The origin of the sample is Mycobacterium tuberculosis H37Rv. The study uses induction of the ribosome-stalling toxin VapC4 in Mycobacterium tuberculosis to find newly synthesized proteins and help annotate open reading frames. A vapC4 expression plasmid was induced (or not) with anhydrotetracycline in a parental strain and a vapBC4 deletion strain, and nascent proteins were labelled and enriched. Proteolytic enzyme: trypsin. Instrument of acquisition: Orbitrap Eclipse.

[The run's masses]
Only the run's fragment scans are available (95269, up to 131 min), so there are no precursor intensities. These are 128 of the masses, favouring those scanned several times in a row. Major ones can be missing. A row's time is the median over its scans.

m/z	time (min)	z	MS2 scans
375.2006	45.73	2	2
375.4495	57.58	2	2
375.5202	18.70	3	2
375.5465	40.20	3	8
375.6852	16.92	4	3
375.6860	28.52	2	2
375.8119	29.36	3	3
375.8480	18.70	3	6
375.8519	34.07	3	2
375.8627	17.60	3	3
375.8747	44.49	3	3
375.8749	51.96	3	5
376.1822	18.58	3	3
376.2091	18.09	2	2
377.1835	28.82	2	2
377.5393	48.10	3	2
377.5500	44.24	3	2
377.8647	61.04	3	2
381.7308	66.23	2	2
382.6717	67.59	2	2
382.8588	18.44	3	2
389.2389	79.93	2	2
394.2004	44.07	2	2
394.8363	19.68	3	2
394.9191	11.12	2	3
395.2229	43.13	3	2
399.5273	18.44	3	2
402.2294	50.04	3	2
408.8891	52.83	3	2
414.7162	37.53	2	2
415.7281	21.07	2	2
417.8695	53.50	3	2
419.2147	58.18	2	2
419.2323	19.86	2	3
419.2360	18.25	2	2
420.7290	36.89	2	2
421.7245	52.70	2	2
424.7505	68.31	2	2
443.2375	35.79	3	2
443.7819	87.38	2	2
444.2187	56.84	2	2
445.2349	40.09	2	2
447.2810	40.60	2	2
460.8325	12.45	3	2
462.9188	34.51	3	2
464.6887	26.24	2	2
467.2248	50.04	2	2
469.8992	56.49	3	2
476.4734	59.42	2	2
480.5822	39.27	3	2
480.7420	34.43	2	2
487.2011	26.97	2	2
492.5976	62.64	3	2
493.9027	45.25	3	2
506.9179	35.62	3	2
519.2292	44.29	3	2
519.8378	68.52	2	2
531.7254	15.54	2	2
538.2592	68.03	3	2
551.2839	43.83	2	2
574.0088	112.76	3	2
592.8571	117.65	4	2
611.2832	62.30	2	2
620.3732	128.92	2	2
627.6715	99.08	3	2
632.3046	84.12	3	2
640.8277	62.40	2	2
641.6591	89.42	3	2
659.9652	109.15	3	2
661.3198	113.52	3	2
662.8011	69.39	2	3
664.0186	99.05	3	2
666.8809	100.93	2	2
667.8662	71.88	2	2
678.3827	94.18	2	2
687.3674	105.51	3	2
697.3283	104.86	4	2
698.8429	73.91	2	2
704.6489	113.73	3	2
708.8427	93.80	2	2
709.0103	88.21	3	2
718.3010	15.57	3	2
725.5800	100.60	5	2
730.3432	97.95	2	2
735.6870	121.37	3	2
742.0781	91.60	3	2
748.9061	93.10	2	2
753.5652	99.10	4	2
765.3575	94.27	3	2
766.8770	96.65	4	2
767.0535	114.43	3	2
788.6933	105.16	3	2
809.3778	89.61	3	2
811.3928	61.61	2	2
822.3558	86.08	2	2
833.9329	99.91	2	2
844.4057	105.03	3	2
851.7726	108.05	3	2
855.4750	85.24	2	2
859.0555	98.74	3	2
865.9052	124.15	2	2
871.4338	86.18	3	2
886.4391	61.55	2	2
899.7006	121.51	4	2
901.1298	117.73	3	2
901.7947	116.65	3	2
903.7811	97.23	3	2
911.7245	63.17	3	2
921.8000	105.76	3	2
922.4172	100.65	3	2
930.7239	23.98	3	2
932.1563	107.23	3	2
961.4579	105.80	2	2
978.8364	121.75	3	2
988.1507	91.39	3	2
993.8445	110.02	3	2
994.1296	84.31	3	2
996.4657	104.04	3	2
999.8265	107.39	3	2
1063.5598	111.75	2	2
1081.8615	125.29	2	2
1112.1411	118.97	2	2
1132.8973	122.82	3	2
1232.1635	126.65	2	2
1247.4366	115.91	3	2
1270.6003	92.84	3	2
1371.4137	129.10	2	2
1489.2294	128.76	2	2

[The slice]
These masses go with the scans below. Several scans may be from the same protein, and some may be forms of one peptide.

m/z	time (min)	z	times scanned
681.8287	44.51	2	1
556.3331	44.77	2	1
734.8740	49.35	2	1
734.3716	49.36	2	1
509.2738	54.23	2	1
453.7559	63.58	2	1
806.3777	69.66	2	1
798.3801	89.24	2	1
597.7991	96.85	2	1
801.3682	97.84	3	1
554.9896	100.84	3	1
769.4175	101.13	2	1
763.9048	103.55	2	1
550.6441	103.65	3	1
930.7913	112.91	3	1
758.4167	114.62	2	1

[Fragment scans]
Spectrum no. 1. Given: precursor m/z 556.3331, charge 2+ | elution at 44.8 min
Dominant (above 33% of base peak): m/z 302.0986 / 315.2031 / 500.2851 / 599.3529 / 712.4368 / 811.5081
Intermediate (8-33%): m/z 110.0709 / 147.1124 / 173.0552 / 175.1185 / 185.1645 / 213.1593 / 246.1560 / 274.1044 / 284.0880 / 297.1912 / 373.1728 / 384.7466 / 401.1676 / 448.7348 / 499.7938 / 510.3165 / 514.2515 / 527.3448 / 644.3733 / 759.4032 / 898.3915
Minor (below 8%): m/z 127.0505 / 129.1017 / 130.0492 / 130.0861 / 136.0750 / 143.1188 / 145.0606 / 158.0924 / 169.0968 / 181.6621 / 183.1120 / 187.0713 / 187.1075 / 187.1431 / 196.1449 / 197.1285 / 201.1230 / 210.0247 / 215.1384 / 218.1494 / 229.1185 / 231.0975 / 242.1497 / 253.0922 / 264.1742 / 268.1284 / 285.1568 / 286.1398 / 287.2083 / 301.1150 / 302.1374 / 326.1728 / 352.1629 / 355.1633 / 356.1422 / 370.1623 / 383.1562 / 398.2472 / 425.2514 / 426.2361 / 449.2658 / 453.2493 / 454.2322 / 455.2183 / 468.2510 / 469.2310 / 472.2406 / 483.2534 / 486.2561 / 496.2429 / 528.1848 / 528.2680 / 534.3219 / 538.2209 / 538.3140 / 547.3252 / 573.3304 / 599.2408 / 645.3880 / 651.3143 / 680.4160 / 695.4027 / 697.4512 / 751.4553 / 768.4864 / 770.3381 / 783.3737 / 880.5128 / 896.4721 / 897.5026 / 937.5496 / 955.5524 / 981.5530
Possible sequences:
#1 LTEAGIPVRR (good, 90%)
Assignments:
- y1, 175.1185
- y4, 527.3448
- y6, 697.4512
- y7, 768.4864
- y7++, 384.7466
- y8++, 449.2658
- y9++, 499.7938
- b2, 215.1384
- b5, 472.2406
- b9, 937.5496
- y1-NH3, 158.0924
- y4-NH3, 510.3165
- y6-NH3, 680.4160
- y7-NH3, 751.4553
- y8-NH3, 880.5128
- y9-NH3, 981.5530
- b2-H2O, 197.1285
- b3-H2O, 326.1728
- b5-H2O, 454.2322
- a2, 187.1431
- precursor-H2O++, 547.3252

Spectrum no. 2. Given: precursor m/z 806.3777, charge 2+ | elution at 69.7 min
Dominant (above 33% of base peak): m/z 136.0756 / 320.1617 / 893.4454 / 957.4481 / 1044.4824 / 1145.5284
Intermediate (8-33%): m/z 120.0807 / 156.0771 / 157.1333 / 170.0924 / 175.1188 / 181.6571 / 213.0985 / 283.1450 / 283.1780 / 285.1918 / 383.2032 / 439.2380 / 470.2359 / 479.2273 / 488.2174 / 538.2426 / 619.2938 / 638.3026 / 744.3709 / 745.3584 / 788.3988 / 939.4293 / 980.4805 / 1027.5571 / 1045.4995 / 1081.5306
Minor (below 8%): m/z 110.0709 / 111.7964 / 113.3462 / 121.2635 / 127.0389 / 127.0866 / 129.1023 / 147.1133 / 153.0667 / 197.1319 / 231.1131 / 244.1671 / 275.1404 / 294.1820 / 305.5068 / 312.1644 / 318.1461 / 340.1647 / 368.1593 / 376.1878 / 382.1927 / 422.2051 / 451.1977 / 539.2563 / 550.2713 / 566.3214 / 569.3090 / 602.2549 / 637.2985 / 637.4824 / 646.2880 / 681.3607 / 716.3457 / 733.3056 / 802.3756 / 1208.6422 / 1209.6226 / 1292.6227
Possible sequences:
#1 VGYFTSPGSM[Oxidation]VSAVGH (firm, 98%)
Assignments:
- y1, 156.0771
- y2, 213.0985
- y3, 312.1644
- y4, 383.2032
- y5, 470.2359
- y6, 569.3090
- y7, 716.3457
- y10, 957.4481
- y10++, 479.2273
- y11, 1044.4824
- y12, 1145.5284
- b3, 320.1617
- y10-CH4SO, 893.4454
- y10-H2O, 939.4293
- y11-CH4SO, 980.4805
- y12-CH4SO, 1081.5306
- b5-H2O, 550.2713
- b6-H2O, 637.2985
- a2, 129.1023
- internal GYF, 368.1593
- internal PGSM[Oxidation]V, 488.2174
- imm. H, 110.0709
- imm. F, 120.0807
- imm. Y, 136.0756

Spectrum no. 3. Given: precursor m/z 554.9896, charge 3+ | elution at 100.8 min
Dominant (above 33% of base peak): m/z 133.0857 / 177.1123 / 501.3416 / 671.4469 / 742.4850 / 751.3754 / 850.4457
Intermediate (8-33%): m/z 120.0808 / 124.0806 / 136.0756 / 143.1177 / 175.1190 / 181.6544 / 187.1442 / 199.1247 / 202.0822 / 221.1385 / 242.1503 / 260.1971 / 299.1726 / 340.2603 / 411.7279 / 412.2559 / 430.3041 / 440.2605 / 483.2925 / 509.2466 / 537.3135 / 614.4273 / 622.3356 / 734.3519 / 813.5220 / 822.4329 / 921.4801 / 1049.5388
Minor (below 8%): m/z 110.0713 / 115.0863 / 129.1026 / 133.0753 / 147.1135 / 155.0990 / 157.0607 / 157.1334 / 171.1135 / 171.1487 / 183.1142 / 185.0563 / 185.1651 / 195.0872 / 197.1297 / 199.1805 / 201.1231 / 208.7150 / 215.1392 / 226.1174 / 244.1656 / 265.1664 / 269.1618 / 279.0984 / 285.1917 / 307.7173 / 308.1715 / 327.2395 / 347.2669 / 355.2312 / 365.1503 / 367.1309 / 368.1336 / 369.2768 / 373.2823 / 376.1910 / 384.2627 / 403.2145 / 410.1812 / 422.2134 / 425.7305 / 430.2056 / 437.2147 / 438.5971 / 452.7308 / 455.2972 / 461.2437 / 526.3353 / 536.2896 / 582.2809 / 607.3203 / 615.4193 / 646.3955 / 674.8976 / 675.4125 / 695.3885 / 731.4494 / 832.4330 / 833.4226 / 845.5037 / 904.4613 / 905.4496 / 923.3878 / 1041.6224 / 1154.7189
Possible sequences:
#1 SNIGHLEVAAGIAGLIK (firm, 99%)
Assignments:
- y1, 147.1135
- y2, 260.1971
- y3, 373.2823
- y3++, 187.1442
- y4, 430.3041
- y5, 501.3416
- y6, 614.4273
- y6++, 307.7173
- y7, 671.4469
- y8, 742.4850
- y9, 813.5220
- y11, 1041.6224
- y12, 1154.7189
- y13++, 646.3955
- y14++, 674.8976
- y15++, 731.4494
- b2, 202.0822
- b5, 509.2466
- b6, 622.3356
- b7, 751.3754
- b7++, 376.1910
- b8, 850.4457
- b8++, 425.7305
- b9, 921.4801
- b9++, 461.2437
- b11, 1049.5388
- y1-H2O, 129.1026
- b2-NH3, 185.0563
- b7-NH3, 734.3519
- b8-H2O, 832.4330
- b8-NH3, 833.4226
- b9-NH3, 904.4613
- b9-NH3++, 452.7308
- internal IG-CO, 143.1177
- internal IG, 171.1135
- internal GH, 195.0872
- internal VAA, 242.1503
- internal VAAG, 299.1726
- internal IGH, 308.1715
- internal NIGH, 422.2134
- internal GHLE, 437.2147
- imm. H, 110.0713

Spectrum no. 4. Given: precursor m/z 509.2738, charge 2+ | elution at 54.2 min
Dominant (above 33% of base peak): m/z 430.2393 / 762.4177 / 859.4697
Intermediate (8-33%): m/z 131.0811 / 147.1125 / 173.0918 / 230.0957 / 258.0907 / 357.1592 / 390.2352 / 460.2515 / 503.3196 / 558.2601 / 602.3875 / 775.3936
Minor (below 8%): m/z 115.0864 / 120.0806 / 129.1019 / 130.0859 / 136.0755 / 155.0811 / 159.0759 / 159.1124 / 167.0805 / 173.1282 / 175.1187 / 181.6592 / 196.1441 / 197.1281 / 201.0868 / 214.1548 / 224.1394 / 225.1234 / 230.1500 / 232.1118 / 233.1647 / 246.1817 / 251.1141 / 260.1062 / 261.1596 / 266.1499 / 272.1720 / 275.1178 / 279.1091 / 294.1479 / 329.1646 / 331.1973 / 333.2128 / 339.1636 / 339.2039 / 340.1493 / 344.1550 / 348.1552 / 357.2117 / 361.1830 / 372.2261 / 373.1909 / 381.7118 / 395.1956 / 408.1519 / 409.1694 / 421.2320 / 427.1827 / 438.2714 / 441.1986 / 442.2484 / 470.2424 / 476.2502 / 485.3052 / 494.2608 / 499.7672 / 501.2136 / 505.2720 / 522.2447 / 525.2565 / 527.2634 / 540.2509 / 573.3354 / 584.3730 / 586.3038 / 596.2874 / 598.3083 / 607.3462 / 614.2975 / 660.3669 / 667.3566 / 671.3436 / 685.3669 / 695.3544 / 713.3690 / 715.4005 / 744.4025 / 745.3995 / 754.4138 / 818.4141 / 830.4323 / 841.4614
Possible sequences:
#1 SAPC[Carbamidomethyl]VLGSVK (firm, 99%)
Assignments:
- y1, 147.1125
- y2, 246.1817
- y3, 333.2128
- y4, 390.2352
- y5, 503.3196
- y6, 602.3875
- y7, 762.4177
- y7++, 381.7118
- y8, 859.4697
- y8++, 430.2393
- b2, 159.0759
- y1-H2O, 129.1019
- y1-NH3, 130.0859
- y4-H2O, 372.2261
- y5-H2O, 485.3052
- y6-H2O, 584.3730
- y7-H2O, 744.4025
- y8-H2O, 841.4614
- y8-H2O++, 421.2320
- a2, 131.0811
- internal PC[Carbamidomethyl]-CO, 230.0957
- internal C[Carbamidomethyl]V-CO, 232.1118
- internal PC[Carbamidomethyl], 258.0907
- internal C[Carbamidomethyl]V, 260.1062
- internal PC[Carbamidomethyl]V, 357.1592
- internal VLGS, 357.2117
- internal C[Carbamidomethyl]VL, 373.1909
- internal PC[Carbamidomethyl]VL, 470.2424
- internal PC[Carbamidomethyl]VLG, 527.2634
- internal PC[Carbamidomethyl]VLGS, 614.2975
Probable co-eluting peptide: AEFIYTM[Oxidation]K, 2+, precursor 509.75. Ions: b2 201.0868, y2 294.1479, b3 348.1552, y3 395.1956, y4 558.2601, y5 671.3436, y6 818.4141

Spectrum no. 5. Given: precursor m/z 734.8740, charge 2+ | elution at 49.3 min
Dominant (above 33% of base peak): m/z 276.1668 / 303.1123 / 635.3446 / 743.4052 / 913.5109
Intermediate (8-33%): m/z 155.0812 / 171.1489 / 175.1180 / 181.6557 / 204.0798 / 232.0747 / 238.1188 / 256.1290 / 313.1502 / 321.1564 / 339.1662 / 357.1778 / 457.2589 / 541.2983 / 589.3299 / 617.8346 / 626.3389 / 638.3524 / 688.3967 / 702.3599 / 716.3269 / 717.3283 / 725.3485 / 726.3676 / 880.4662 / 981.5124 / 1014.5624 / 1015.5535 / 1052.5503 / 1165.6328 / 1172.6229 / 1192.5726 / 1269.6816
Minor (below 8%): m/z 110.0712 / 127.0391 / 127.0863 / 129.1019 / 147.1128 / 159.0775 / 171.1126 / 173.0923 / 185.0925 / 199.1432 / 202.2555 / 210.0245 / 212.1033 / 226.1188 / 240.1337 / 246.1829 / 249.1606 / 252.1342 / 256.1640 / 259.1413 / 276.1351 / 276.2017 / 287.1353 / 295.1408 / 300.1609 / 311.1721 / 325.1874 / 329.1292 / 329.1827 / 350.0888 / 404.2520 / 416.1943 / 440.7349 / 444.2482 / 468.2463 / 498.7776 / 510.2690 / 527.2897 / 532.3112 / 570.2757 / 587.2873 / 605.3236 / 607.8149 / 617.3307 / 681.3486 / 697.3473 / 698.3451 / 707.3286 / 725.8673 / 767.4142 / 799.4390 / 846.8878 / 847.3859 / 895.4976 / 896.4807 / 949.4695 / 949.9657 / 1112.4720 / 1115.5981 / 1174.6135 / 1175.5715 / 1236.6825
Possible sequences:
#1 C[Carbamidomethyl]AALATHPAALDTR at M+1 (firm, 99%)
Assignments:
- y1, 175.1180
- y2, 276.1668
- y7, 743.4052
- y8, 880.4662
- y8++, 440.7349
- y9, 981.5124
- y10, 1052.5503
- y11, 1165.6328
- y12, 1236.6825
- b2, 232.0747
- b3, 303.1123
- b4, 416.1943
- b7, 725.3485
- b12, 1192.5726
- y2-NH3, 259.1413
- b6-H2O, 570.2757
- b7-H2O, 707.3286
- a2, 204.0798
- a7, 697.3473
- precursor-NH3++, 725.8673
- internal PAA, 240.1337
- internal AAL, 256.1640
- internal PAALD, 468.2463
- imm. H, 110.0712
- a7 M+1, 698.3451
- precursor-NH3++ M+1, 726.3676

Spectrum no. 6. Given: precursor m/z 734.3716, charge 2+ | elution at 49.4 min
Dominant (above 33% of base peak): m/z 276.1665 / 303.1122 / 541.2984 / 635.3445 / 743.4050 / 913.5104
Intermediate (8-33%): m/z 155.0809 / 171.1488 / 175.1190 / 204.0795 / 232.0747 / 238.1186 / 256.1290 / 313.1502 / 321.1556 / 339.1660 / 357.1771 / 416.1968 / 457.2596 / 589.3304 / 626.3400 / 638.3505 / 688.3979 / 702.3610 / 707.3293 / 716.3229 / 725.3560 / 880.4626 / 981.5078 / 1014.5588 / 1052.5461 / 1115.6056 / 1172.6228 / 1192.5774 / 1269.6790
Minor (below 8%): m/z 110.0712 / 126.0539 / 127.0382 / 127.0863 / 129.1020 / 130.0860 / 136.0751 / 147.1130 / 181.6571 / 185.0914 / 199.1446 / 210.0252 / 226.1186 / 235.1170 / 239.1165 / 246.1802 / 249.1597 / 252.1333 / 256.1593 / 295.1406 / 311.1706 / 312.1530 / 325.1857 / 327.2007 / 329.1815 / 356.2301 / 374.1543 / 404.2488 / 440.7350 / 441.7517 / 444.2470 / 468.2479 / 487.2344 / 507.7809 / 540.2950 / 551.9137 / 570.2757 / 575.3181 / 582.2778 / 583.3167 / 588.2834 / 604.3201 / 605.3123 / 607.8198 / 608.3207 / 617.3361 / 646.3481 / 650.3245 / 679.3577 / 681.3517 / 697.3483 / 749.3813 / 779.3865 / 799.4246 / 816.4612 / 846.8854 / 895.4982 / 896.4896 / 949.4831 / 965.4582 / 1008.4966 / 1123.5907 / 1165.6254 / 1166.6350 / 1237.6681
Possible sequences:
#1 C[Carbamidomethyl]AALATHPAALDTR (firm, 99%)
Assignments:
- y1, 175.1190
- y2, 276.1665
- y5, 575.3181
- y6, 646.3481
- y7, 743.4050
- y8, 880.4626
- y8++, 440.7350
- y9, 981.5078
- y10, 1052.5461
- y11, 1165.6254
- y11++, 583.3167
- b2, 232.0747
- b3, 303.1122
- b4, 416.1968
- b5, 487.2344
- b6, 588.2834
- b12, 1192.5774
- b6-H2O, 570.2757
- b7-H2O, 707.3293
- a2, 204.0795
- internal AALA, 327.2007
- internal PAALD, 468.2479
- imm. H, 110.0712
- y11 M+1, 1166.6350
Probable co-eluting peptide: VVPGTTPQVGQGTVK, 2+, precursor 734.41. Ions: y1 147.1130, b2 199.1446, y2 246.1802, y4 404.2488, y6 589.3304, y7 688.3979, y8 816.4612, y9 913.5104, y10 1014.5588, y11 1115.6056, y12 1172.6228, y13 1269.6790

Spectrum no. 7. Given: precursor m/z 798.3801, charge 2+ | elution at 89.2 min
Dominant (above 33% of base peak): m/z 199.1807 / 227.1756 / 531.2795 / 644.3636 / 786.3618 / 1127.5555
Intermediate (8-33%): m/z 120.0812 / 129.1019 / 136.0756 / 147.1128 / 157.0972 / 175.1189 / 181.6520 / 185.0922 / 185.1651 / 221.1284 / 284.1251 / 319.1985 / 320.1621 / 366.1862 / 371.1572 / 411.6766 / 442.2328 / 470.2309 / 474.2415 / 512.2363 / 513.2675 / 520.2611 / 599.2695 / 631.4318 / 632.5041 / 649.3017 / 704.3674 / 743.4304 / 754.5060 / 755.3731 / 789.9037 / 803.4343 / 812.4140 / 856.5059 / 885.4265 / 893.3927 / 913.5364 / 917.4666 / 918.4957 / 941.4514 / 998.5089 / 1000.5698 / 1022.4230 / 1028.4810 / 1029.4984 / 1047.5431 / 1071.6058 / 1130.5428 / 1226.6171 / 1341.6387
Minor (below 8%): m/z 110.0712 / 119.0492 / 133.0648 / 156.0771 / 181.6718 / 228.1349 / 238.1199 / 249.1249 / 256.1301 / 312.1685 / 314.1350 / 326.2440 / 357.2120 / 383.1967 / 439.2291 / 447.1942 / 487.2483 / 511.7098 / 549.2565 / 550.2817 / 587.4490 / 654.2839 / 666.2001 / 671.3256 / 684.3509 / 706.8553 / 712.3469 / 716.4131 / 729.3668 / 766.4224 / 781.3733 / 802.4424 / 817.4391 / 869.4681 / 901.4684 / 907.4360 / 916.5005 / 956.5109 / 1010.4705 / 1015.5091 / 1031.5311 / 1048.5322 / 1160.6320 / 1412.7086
Against scan 2, this peptide measures about 16.00 Da lighter. Shared peaks include scan 2's b3, y1, y3, y4 and y5. Shifted by that mass: that scan's y10 to 941.4514, y11 to 1028.4810.
Possible sequences:
#1 VGYFTSPGSMVSAVGH (good, 90%)
Assignments:
- y1, 156.0771
- y3, 312.1685
- y4, 383.1967
- y5, 470.2309
- y10, 941.4514
- y11, 1028.4810
- b2, 157.0972
- b3, 320.1621
- y11-H2O, 1010.4705
- a2, 129.1019
- imm. H, 110.0712
- imm. F, 120.0812
- imm. Y, 136.0756

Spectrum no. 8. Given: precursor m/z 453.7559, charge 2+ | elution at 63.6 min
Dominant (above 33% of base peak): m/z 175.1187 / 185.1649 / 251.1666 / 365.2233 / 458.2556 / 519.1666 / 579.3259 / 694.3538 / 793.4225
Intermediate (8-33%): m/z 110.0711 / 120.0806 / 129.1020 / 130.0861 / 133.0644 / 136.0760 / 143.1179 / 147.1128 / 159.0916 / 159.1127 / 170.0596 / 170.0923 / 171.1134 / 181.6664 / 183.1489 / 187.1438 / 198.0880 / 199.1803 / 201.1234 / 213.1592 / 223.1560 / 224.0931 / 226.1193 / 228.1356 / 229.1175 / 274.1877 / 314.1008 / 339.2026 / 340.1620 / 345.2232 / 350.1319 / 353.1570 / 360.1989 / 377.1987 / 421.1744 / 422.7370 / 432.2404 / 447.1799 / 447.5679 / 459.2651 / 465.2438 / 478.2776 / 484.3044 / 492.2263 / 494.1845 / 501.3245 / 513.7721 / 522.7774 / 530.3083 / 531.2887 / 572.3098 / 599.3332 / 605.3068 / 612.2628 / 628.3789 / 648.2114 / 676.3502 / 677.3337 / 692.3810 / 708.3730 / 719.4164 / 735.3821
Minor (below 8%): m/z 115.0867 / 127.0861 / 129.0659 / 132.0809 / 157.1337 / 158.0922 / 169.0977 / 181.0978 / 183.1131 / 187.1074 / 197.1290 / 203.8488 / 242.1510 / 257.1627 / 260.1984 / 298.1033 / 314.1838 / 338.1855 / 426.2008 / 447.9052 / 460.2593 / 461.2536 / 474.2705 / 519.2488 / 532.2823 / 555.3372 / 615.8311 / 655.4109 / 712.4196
Possible sequences:
#1 LVDTFGVR (firm, 99%)
Assignments:
- y1, 175.1187
- y2, 274.1877
- y4, 478.2776
- y5, 579.3259
- y6, 694.3538
- y7, 793.4225
- b2, 213.1592
- y1-NH3, 158.0922
- y2-NH3, 257.1627
- y3-NH3, 314.1838
- y4-NH3, 461.2536
- y6-NH3, 677.3337
- a2, 185.1649
- internal DTFG, 421.1744
- imm. F, 120.0806
Probable co-eluting peptide: GLGFGAEVR, 2+, precursor 453.25. Ions: b2 171.1134, b3 228.1356, y4 474.2705, y5 531.2887, y7 735.3821

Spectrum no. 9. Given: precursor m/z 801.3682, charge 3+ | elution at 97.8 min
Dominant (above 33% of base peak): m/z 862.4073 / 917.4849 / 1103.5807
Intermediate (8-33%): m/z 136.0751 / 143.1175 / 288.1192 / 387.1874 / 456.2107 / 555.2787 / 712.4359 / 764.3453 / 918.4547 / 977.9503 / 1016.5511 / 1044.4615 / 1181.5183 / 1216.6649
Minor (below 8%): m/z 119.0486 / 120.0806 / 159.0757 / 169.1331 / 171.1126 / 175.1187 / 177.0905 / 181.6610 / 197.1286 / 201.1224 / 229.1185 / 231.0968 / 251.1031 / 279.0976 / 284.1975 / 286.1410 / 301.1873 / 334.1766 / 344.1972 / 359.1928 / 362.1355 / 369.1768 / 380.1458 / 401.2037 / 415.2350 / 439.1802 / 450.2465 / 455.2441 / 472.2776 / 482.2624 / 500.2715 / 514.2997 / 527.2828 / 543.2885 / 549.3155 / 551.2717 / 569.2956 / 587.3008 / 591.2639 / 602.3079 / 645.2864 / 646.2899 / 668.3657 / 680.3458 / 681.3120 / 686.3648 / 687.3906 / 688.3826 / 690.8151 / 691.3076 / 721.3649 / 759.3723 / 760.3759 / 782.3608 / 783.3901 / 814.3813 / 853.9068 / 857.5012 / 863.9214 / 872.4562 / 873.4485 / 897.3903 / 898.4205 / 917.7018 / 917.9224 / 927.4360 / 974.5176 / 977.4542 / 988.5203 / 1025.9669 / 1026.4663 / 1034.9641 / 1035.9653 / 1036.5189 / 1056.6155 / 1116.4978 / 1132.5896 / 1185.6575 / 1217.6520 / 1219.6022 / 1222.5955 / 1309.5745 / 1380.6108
Possible sequences:
#1 GLYDTEPVFAQHFDTC[Carbamidomethyl]AAGFR (firm, 99%)
Assignments:
- y1, 175.1187
- y4, 450.2465
- y6, 681.3120
- y7, 782.3608
- y8, 897.3903
- y9, 1044.4615
- y10, 1181.5183
- y10++, 591.2639
- y11, 1309.5745
- y12, 1380.6108
- y12++, 690.8151
- y13++, 764.3453
- y15++, 862.4073
- y17++, 977.4542
- y18++, 1034.9641
- y19++, 1116.4978
- b2, 171.1126
- b3, 334.1766
- y11-H2O++, 646.2899
- y16-H2O++, 917.9224
- y18-H2O++, 1025.9669
- a2, 143.1175
- internal PVF, 344.1972
- internal YDT-H2O, 362.1355
- internal YDT, 380.1458
- internal PVFA, 415.2350
- imm. F, 120.0806
- imm. Y, 136.0751
- y17++ M+1, 977.9503
- y18-H2O++ M+1, 1026.4663
Probable co-eluting peptide: TGEVLSVPVGDGFLGR, 2+, precursor 801.93. Ions: b2 159.0757, b3 288.1192, b4 387.1874, b5 500.2715, y5 549.3155, b6 587.3008, y7 721.3649, y9 917.4849, y10 1016.5511, y11 1103.5807, y12 1216.6649

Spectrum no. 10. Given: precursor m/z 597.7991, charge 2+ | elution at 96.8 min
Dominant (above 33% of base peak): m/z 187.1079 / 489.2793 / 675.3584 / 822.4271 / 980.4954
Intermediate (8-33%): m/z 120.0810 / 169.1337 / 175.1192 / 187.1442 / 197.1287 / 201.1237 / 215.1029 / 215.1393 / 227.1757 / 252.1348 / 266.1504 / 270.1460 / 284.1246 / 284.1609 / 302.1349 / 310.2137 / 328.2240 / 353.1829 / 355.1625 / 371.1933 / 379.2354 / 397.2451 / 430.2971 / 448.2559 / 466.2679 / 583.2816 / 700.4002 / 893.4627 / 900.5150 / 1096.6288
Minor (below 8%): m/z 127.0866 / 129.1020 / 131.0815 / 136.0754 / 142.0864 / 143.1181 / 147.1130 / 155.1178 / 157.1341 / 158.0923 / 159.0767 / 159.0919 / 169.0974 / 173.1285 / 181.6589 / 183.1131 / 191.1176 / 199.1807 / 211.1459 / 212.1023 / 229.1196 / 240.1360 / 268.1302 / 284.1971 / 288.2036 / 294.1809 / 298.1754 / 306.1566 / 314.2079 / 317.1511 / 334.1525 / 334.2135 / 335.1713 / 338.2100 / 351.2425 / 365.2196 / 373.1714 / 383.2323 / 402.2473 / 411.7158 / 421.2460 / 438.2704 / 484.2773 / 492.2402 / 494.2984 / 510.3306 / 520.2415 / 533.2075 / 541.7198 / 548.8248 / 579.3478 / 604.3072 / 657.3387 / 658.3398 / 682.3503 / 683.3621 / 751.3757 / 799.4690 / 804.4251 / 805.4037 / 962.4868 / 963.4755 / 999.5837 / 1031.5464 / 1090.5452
Possible sequences:
#1 DVSAFWSNLR (firm, 99%)
Assignments:
- y1, 175.1192
- y2, 288.2036
- y3, 402.2473
- y4, 489.2793
- y5, 675.3584
- y6, 822.4271
- y6++, 411.7158
- y7, 893.4627
- y8, 980.4954
- b2, 215.1029
- b3, 302.1349
- b4, 373.1714
- b5, 520.2415
- y1-NH3, 158.0923
- y6-NH3, 805.4037
- y8-H2O, 962.4868
- y8-NH3, 963.4755
- b3-H2O, 284.1246
- b4-H2O, 355.1625
- a2, 187.1079
- internal SA-CO, 131.0815
- internal SA, 159.0767
- internal FW, 334.1525
- imm. F, 120.0810
- imm. W, 159.0919

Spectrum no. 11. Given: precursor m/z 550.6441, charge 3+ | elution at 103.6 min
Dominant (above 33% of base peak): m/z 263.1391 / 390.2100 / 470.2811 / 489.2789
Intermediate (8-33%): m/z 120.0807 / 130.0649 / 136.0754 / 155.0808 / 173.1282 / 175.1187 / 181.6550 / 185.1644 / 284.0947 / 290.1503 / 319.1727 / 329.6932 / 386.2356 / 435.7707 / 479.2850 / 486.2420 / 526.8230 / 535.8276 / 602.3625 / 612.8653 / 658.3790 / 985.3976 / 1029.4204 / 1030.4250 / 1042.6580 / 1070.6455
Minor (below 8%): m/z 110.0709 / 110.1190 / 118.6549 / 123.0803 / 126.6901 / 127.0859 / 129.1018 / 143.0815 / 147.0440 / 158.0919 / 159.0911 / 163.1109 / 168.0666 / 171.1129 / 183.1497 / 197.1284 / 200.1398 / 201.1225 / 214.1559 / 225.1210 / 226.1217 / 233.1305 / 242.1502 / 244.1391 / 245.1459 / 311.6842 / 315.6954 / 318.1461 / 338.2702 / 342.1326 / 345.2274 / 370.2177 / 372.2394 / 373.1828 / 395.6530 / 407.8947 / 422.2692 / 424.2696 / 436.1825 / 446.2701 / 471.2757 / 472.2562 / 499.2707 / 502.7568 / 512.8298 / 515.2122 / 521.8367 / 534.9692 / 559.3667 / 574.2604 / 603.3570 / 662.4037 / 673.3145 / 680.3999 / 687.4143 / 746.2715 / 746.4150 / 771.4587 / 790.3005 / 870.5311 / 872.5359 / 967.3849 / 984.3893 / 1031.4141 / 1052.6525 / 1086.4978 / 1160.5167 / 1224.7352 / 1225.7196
Possible sequences:
#1 RPAVPHLVSLPGYPF (firm, 99%)
Assignments:
- y2, 263.1391
- b4, 424.2696
- b6, 658.3790
- b6++, 329.6932
- b7, 771.4587
- b7++, 386.2356
- b8, 870.5311
- b8++, 435.7707
- b9++, 479.2850
- b10, 1070.6455
- b10++, 535.8276
- b12++, 612.8653
- b9-H2O++, 470.2811
- b10-H2O++, 526.8230
- a10, 1042.6580
- internal PG-CO, 127.0859
- internal PG, 155.0808
- internal AV, 171.1129
- internal SL-CO, 173.1282
- internal VP, 197.1284
- internal SL, 201.1225
- internal PGY, 318.1461
- imm. H, 110.0709
- imm. F, 120.0807
- imm. Y, 136.0754

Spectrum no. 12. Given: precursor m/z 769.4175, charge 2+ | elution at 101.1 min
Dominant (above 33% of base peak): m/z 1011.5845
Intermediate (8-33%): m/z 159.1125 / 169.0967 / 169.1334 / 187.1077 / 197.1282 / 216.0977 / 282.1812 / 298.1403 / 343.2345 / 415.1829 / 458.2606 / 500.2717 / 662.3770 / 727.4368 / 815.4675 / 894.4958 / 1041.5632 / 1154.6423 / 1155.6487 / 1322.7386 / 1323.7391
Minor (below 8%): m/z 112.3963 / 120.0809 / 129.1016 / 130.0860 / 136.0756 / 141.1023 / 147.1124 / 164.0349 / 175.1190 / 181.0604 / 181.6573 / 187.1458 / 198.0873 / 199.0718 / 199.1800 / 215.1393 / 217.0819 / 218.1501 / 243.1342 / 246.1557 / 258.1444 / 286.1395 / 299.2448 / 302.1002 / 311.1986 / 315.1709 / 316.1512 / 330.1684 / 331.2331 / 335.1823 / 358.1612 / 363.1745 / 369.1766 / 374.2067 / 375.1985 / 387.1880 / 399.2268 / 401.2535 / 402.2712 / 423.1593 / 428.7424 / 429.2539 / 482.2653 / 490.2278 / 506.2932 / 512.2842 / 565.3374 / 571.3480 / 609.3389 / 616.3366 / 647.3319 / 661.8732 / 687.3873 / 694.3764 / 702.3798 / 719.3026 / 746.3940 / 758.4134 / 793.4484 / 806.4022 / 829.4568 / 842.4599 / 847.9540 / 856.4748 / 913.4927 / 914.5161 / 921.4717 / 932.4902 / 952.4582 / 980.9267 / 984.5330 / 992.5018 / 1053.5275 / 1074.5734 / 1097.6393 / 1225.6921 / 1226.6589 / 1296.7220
Possible sequences:
#1 SQPALFTVEYALAK (firm, 99%)
Assignments:
- y1, 147.1124
- y2, 218.1501
- y3, 331.2331
- y4, 402.2712
- y5, 565.3374
- y6, 694.3764
- y7, 793.4484
- y8, 894.4958
- y9, 1041.5632
- y10, 1154.6423
- y11, 1225.6921
- y12, 1322.7386
- y12++, 661.8732
- b2, 216.0977
- y1-H2O, 129.1016
- y1-NH3, 130.0860
- y9-H2O++, 512.2842
- b2-H2O, 198.0873
- b2-NH3, 199.0718
- internal PAL, 282.1812
- internal TVE, 330.1684
- imm. F, 120.0809
- imm. Y, 136.0756
- y12++ M+1, 662.3770
- y10 M+1, 1155.6487
- y12 M+1, 1323.7391
Probable co-eluting peptide: IEDGIPVLLVDEAR, 2+, precursor 769.93. Ions: y1 175.1190, b2 243.1342, y2 246.1557, b3 358.1612, y3 375.1985, b4 415.1829, y4 490.2278, y6 702.3798, y7 815.4675, y9 1011.5845, y12 1296.7220

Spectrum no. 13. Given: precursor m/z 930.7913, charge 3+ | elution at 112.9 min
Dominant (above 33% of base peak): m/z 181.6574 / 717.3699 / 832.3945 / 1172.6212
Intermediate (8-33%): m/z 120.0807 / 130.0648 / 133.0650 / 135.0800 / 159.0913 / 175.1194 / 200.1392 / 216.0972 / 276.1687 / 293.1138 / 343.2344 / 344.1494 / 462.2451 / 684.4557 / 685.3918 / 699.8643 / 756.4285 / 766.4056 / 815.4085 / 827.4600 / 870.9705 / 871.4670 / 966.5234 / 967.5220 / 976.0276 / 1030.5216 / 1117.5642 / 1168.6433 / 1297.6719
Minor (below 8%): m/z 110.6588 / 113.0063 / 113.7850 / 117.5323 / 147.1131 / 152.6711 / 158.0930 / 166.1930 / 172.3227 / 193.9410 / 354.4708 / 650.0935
Possible sequences:
#1 TPLLSNLTGSWMSDQQVVDPASWTR at M+1 (good, 90%)
Assignments:
- y1, 175.1194
- y2, 276.1687
- y3, 462.2451
- y6, 717.3699
- y7, 832.3945
- y9, 1030.5216
- y1-NH3, 158.0930
- b10-H2O, 966.5234
- b10-NH3, 967.5220
- imm. W, 159.0913

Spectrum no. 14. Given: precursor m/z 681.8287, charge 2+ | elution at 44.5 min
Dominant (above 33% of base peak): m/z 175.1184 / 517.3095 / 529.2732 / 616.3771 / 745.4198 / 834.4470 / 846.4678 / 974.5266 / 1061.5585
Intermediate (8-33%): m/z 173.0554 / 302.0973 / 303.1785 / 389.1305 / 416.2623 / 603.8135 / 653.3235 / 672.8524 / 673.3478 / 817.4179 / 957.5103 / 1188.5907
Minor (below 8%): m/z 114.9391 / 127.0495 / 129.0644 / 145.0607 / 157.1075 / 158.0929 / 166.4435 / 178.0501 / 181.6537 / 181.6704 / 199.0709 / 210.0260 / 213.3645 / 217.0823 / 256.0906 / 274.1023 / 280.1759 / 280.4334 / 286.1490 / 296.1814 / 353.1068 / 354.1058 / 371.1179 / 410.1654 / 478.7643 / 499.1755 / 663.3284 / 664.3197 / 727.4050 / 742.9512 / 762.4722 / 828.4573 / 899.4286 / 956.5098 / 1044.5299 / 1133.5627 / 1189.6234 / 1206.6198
Possible sequences:
#1 N[Deamidated]GESQTEVTLQR (firm, 99%)
Assignments:
- y1, 175.1184
- y2, 303.1785
- y3, 416.2623
- y4, 517.3095
- y5, 616.3771
- y6, 745.4198
- y7, 846.4678
- y8, 974.5266
- y9, 1061.5585
- b2, 173.0554
- b3, 302.0973
- b4, 389.1305
- y1-H2O, 157.1075
- y1-NH3, 158.0929
- y2-NH3, 286.1490
- y6-H2O, 727.4050
- y7-H2O, 828.4573
- y8-H2O, 956.5098
- y8-H2O++, 478.7643
- y9-NH3, 1044.5299
- b4-H2O, 371.1179
- b5-H2O, 499.1755
- a2, 145.0607
- a3, 274.1023
- internal ES-H2O, 199.0709
- internal ES, 217.0823

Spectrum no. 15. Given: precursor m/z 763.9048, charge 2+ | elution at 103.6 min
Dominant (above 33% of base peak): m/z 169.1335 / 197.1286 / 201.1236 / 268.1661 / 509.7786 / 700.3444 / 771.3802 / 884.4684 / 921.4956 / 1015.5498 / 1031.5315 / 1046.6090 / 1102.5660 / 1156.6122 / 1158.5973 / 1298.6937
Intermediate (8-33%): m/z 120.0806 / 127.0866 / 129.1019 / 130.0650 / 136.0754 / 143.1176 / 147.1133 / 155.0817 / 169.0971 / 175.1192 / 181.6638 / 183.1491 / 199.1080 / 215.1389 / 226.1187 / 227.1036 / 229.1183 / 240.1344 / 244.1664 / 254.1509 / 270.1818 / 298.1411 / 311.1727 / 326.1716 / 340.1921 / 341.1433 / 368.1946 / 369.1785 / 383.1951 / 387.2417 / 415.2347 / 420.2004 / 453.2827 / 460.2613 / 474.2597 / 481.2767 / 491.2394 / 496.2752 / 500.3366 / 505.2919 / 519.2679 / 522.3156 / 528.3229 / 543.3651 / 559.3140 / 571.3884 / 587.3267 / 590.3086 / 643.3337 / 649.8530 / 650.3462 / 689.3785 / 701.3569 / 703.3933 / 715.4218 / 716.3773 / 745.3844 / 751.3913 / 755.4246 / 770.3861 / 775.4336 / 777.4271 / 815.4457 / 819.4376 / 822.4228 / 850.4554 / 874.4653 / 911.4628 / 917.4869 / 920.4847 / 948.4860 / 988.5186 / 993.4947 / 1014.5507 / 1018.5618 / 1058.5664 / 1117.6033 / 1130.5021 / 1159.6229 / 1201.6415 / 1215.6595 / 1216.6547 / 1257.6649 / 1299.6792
Possible sequences:
#1 [Acetyl]-SIPENAIAVVGMAGR (good, 90%)
Assignments:
- y1, 175.1192
- y5, 491.2394
- y6, 590.3086
- y7, 689.3785
- y11, 1058.5664
- b3, 340.1921
- b10-H2O, 1018.5618
- a2, 215.1389
Probable co-eluting peptide: GVLTPAAAMGDALLAR, 2+, precursor 763.92. Ions: b3 270.1818, y5 543.3651, y9 917.4869, y12 1156.6122, y13 1257.6649

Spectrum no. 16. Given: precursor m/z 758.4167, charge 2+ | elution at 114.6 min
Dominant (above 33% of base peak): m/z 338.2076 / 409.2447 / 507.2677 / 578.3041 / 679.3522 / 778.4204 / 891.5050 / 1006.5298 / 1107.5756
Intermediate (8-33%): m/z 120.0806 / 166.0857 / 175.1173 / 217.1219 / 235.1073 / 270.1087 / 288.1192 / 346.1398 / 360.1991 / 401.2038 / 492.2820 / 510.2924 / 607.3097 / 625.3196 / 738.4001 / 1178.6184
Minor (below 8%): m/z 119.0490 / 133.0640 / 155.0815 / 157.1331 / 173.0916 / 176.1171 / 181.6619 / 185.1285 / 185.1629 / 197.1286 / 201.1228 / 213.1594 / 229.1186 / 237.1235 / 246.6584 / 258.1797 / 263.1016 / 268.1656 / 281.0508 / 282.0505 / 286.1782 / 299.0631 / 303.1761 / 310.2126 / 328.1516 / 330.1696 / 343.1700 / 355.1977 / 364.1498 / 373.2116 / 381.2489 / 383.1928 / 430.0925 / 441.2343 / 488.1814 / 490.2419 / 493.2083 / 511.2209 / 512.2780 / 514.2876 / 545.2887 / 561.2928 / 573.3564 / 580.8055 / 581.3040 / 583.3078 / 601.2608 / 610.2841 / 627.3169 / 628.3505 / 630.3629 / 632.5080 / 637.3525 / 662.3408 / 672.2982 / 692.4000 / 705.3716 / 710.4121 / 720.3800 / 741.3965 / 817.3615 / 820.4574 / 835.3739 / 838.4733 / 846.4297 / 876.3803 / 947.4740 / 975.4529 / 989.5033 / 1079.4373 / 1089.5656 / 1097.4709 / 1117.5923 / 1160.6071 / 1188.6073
Possible sequences:
#1 [Gln->pyro-Glu]-QILATDIVTAFGQR (good, 90%)
Assignments:
- y1, 175.1173
- y2, 303.1761
- y3, 360.1991
- y4, 507.2677
- y5, 578.3041
- y6, 679.3522
- y7, 778.4204
- y8, 891.5050
- y9, 1006.5298
- y10, 1107.5756
- y11, 1178.6184
- b3, 338.2076
- b4, 409.2447
- b5, 510.2924
- b6, 625.3196
- b7, 738.4001
- y3-NH3, 343.1700
- y4-NH3, 490.2419
- y9-NH3, 989.5033
- y10-H2O, 1089.5656
- y10-H2O++, 545.2887
- y11-H2O, 1160.6071
- y11-H2O++, 580.8055
- y11-NH3++, 581.3040
- y12-H2O++, 637.3525
- b5-H2O, 492.2820
- b6-H2O, 607.3097
- a2, 197.1286
- a3, 310.2126
- a4, 381.2489
- a7, 710.4121
- internal AT-H2O, 155.0815
- internal LA-CO, 157.1331
- internal AT, 173.0916
- internal LA, 185.1285
- internal IV-CO, 185.1629
- internal VT, 201.1228
- internal IV, 213.1594
- internal DI, 229.1186
- internal LAT-H2O, 268.1656
- internal ATD-H2O, 270.1087
- internal LAT, 286.1782
- internal ATD, 288.1192
- internal LATD, 401.2038
- imm. F, 120.0806

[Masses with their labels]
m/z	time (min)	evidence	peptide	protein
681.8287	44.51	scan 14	N[Deamidated]GESQTEVTLQR	ppsE
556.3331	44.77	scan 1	LTEAGIPVRR	ppsE
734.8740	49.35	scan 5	C[Carbamidomethyl]AALATHPAALDTR at M+1	ppsE
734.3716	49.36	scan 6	C[Carbamidomethyl]AALATHPAALDTR	ppsE
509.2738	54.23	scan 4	SAPC[Carbamidomethyl]VLGSVK	ppsE
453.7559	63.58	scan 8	LVDTFGVR	ppsE
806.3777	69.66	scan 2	VGYFTSPGSM[Oxidation]VSAVGH	ppsE
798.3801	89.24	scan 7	VGYFTSPGSMVSAVGH	ppsE
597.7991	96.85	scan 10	DVSAFWSNLR	ppsE
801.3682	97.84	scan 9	GLYDTEPVFAQHFDTC[Carbamidomethyl]AAGFR	ppsE
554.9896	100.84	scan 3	SNIGHLEVAAGIAGLIK	ppsE
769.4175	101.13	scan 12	SQPALFTVEYALAK	ppsE
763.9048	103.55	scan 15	[Acetyl]-SIPENAIAVVGMAGR	ppsE
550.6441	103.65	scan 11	RPAVPHLVSLPGYPF	ppsE
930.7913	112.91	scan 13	TPLLSNLTGSWMSDQQVVDPASWTR at M+1	ppsE
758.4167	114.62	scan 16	[Gln->pyro-Glu]-QILATDIVTAFGQR	ppsE

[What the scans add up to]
- Scans 1, 2, 3, 4, 5, 6, 7, 8, 9, 10, 11, 12, 13, 14, 15 and 16: 14 peptides of Phenolphthiocerol/phthiocerol polyketide synthase subunit E (ppsE, P9WQE1). These scans cover residues 2-16, 22-31, 219-234, 347-373, 567-587, 612-633, 723-732, 765-789, 874-888, 930-941, 1162-1175 and 1197-1210 of its 1488 residues.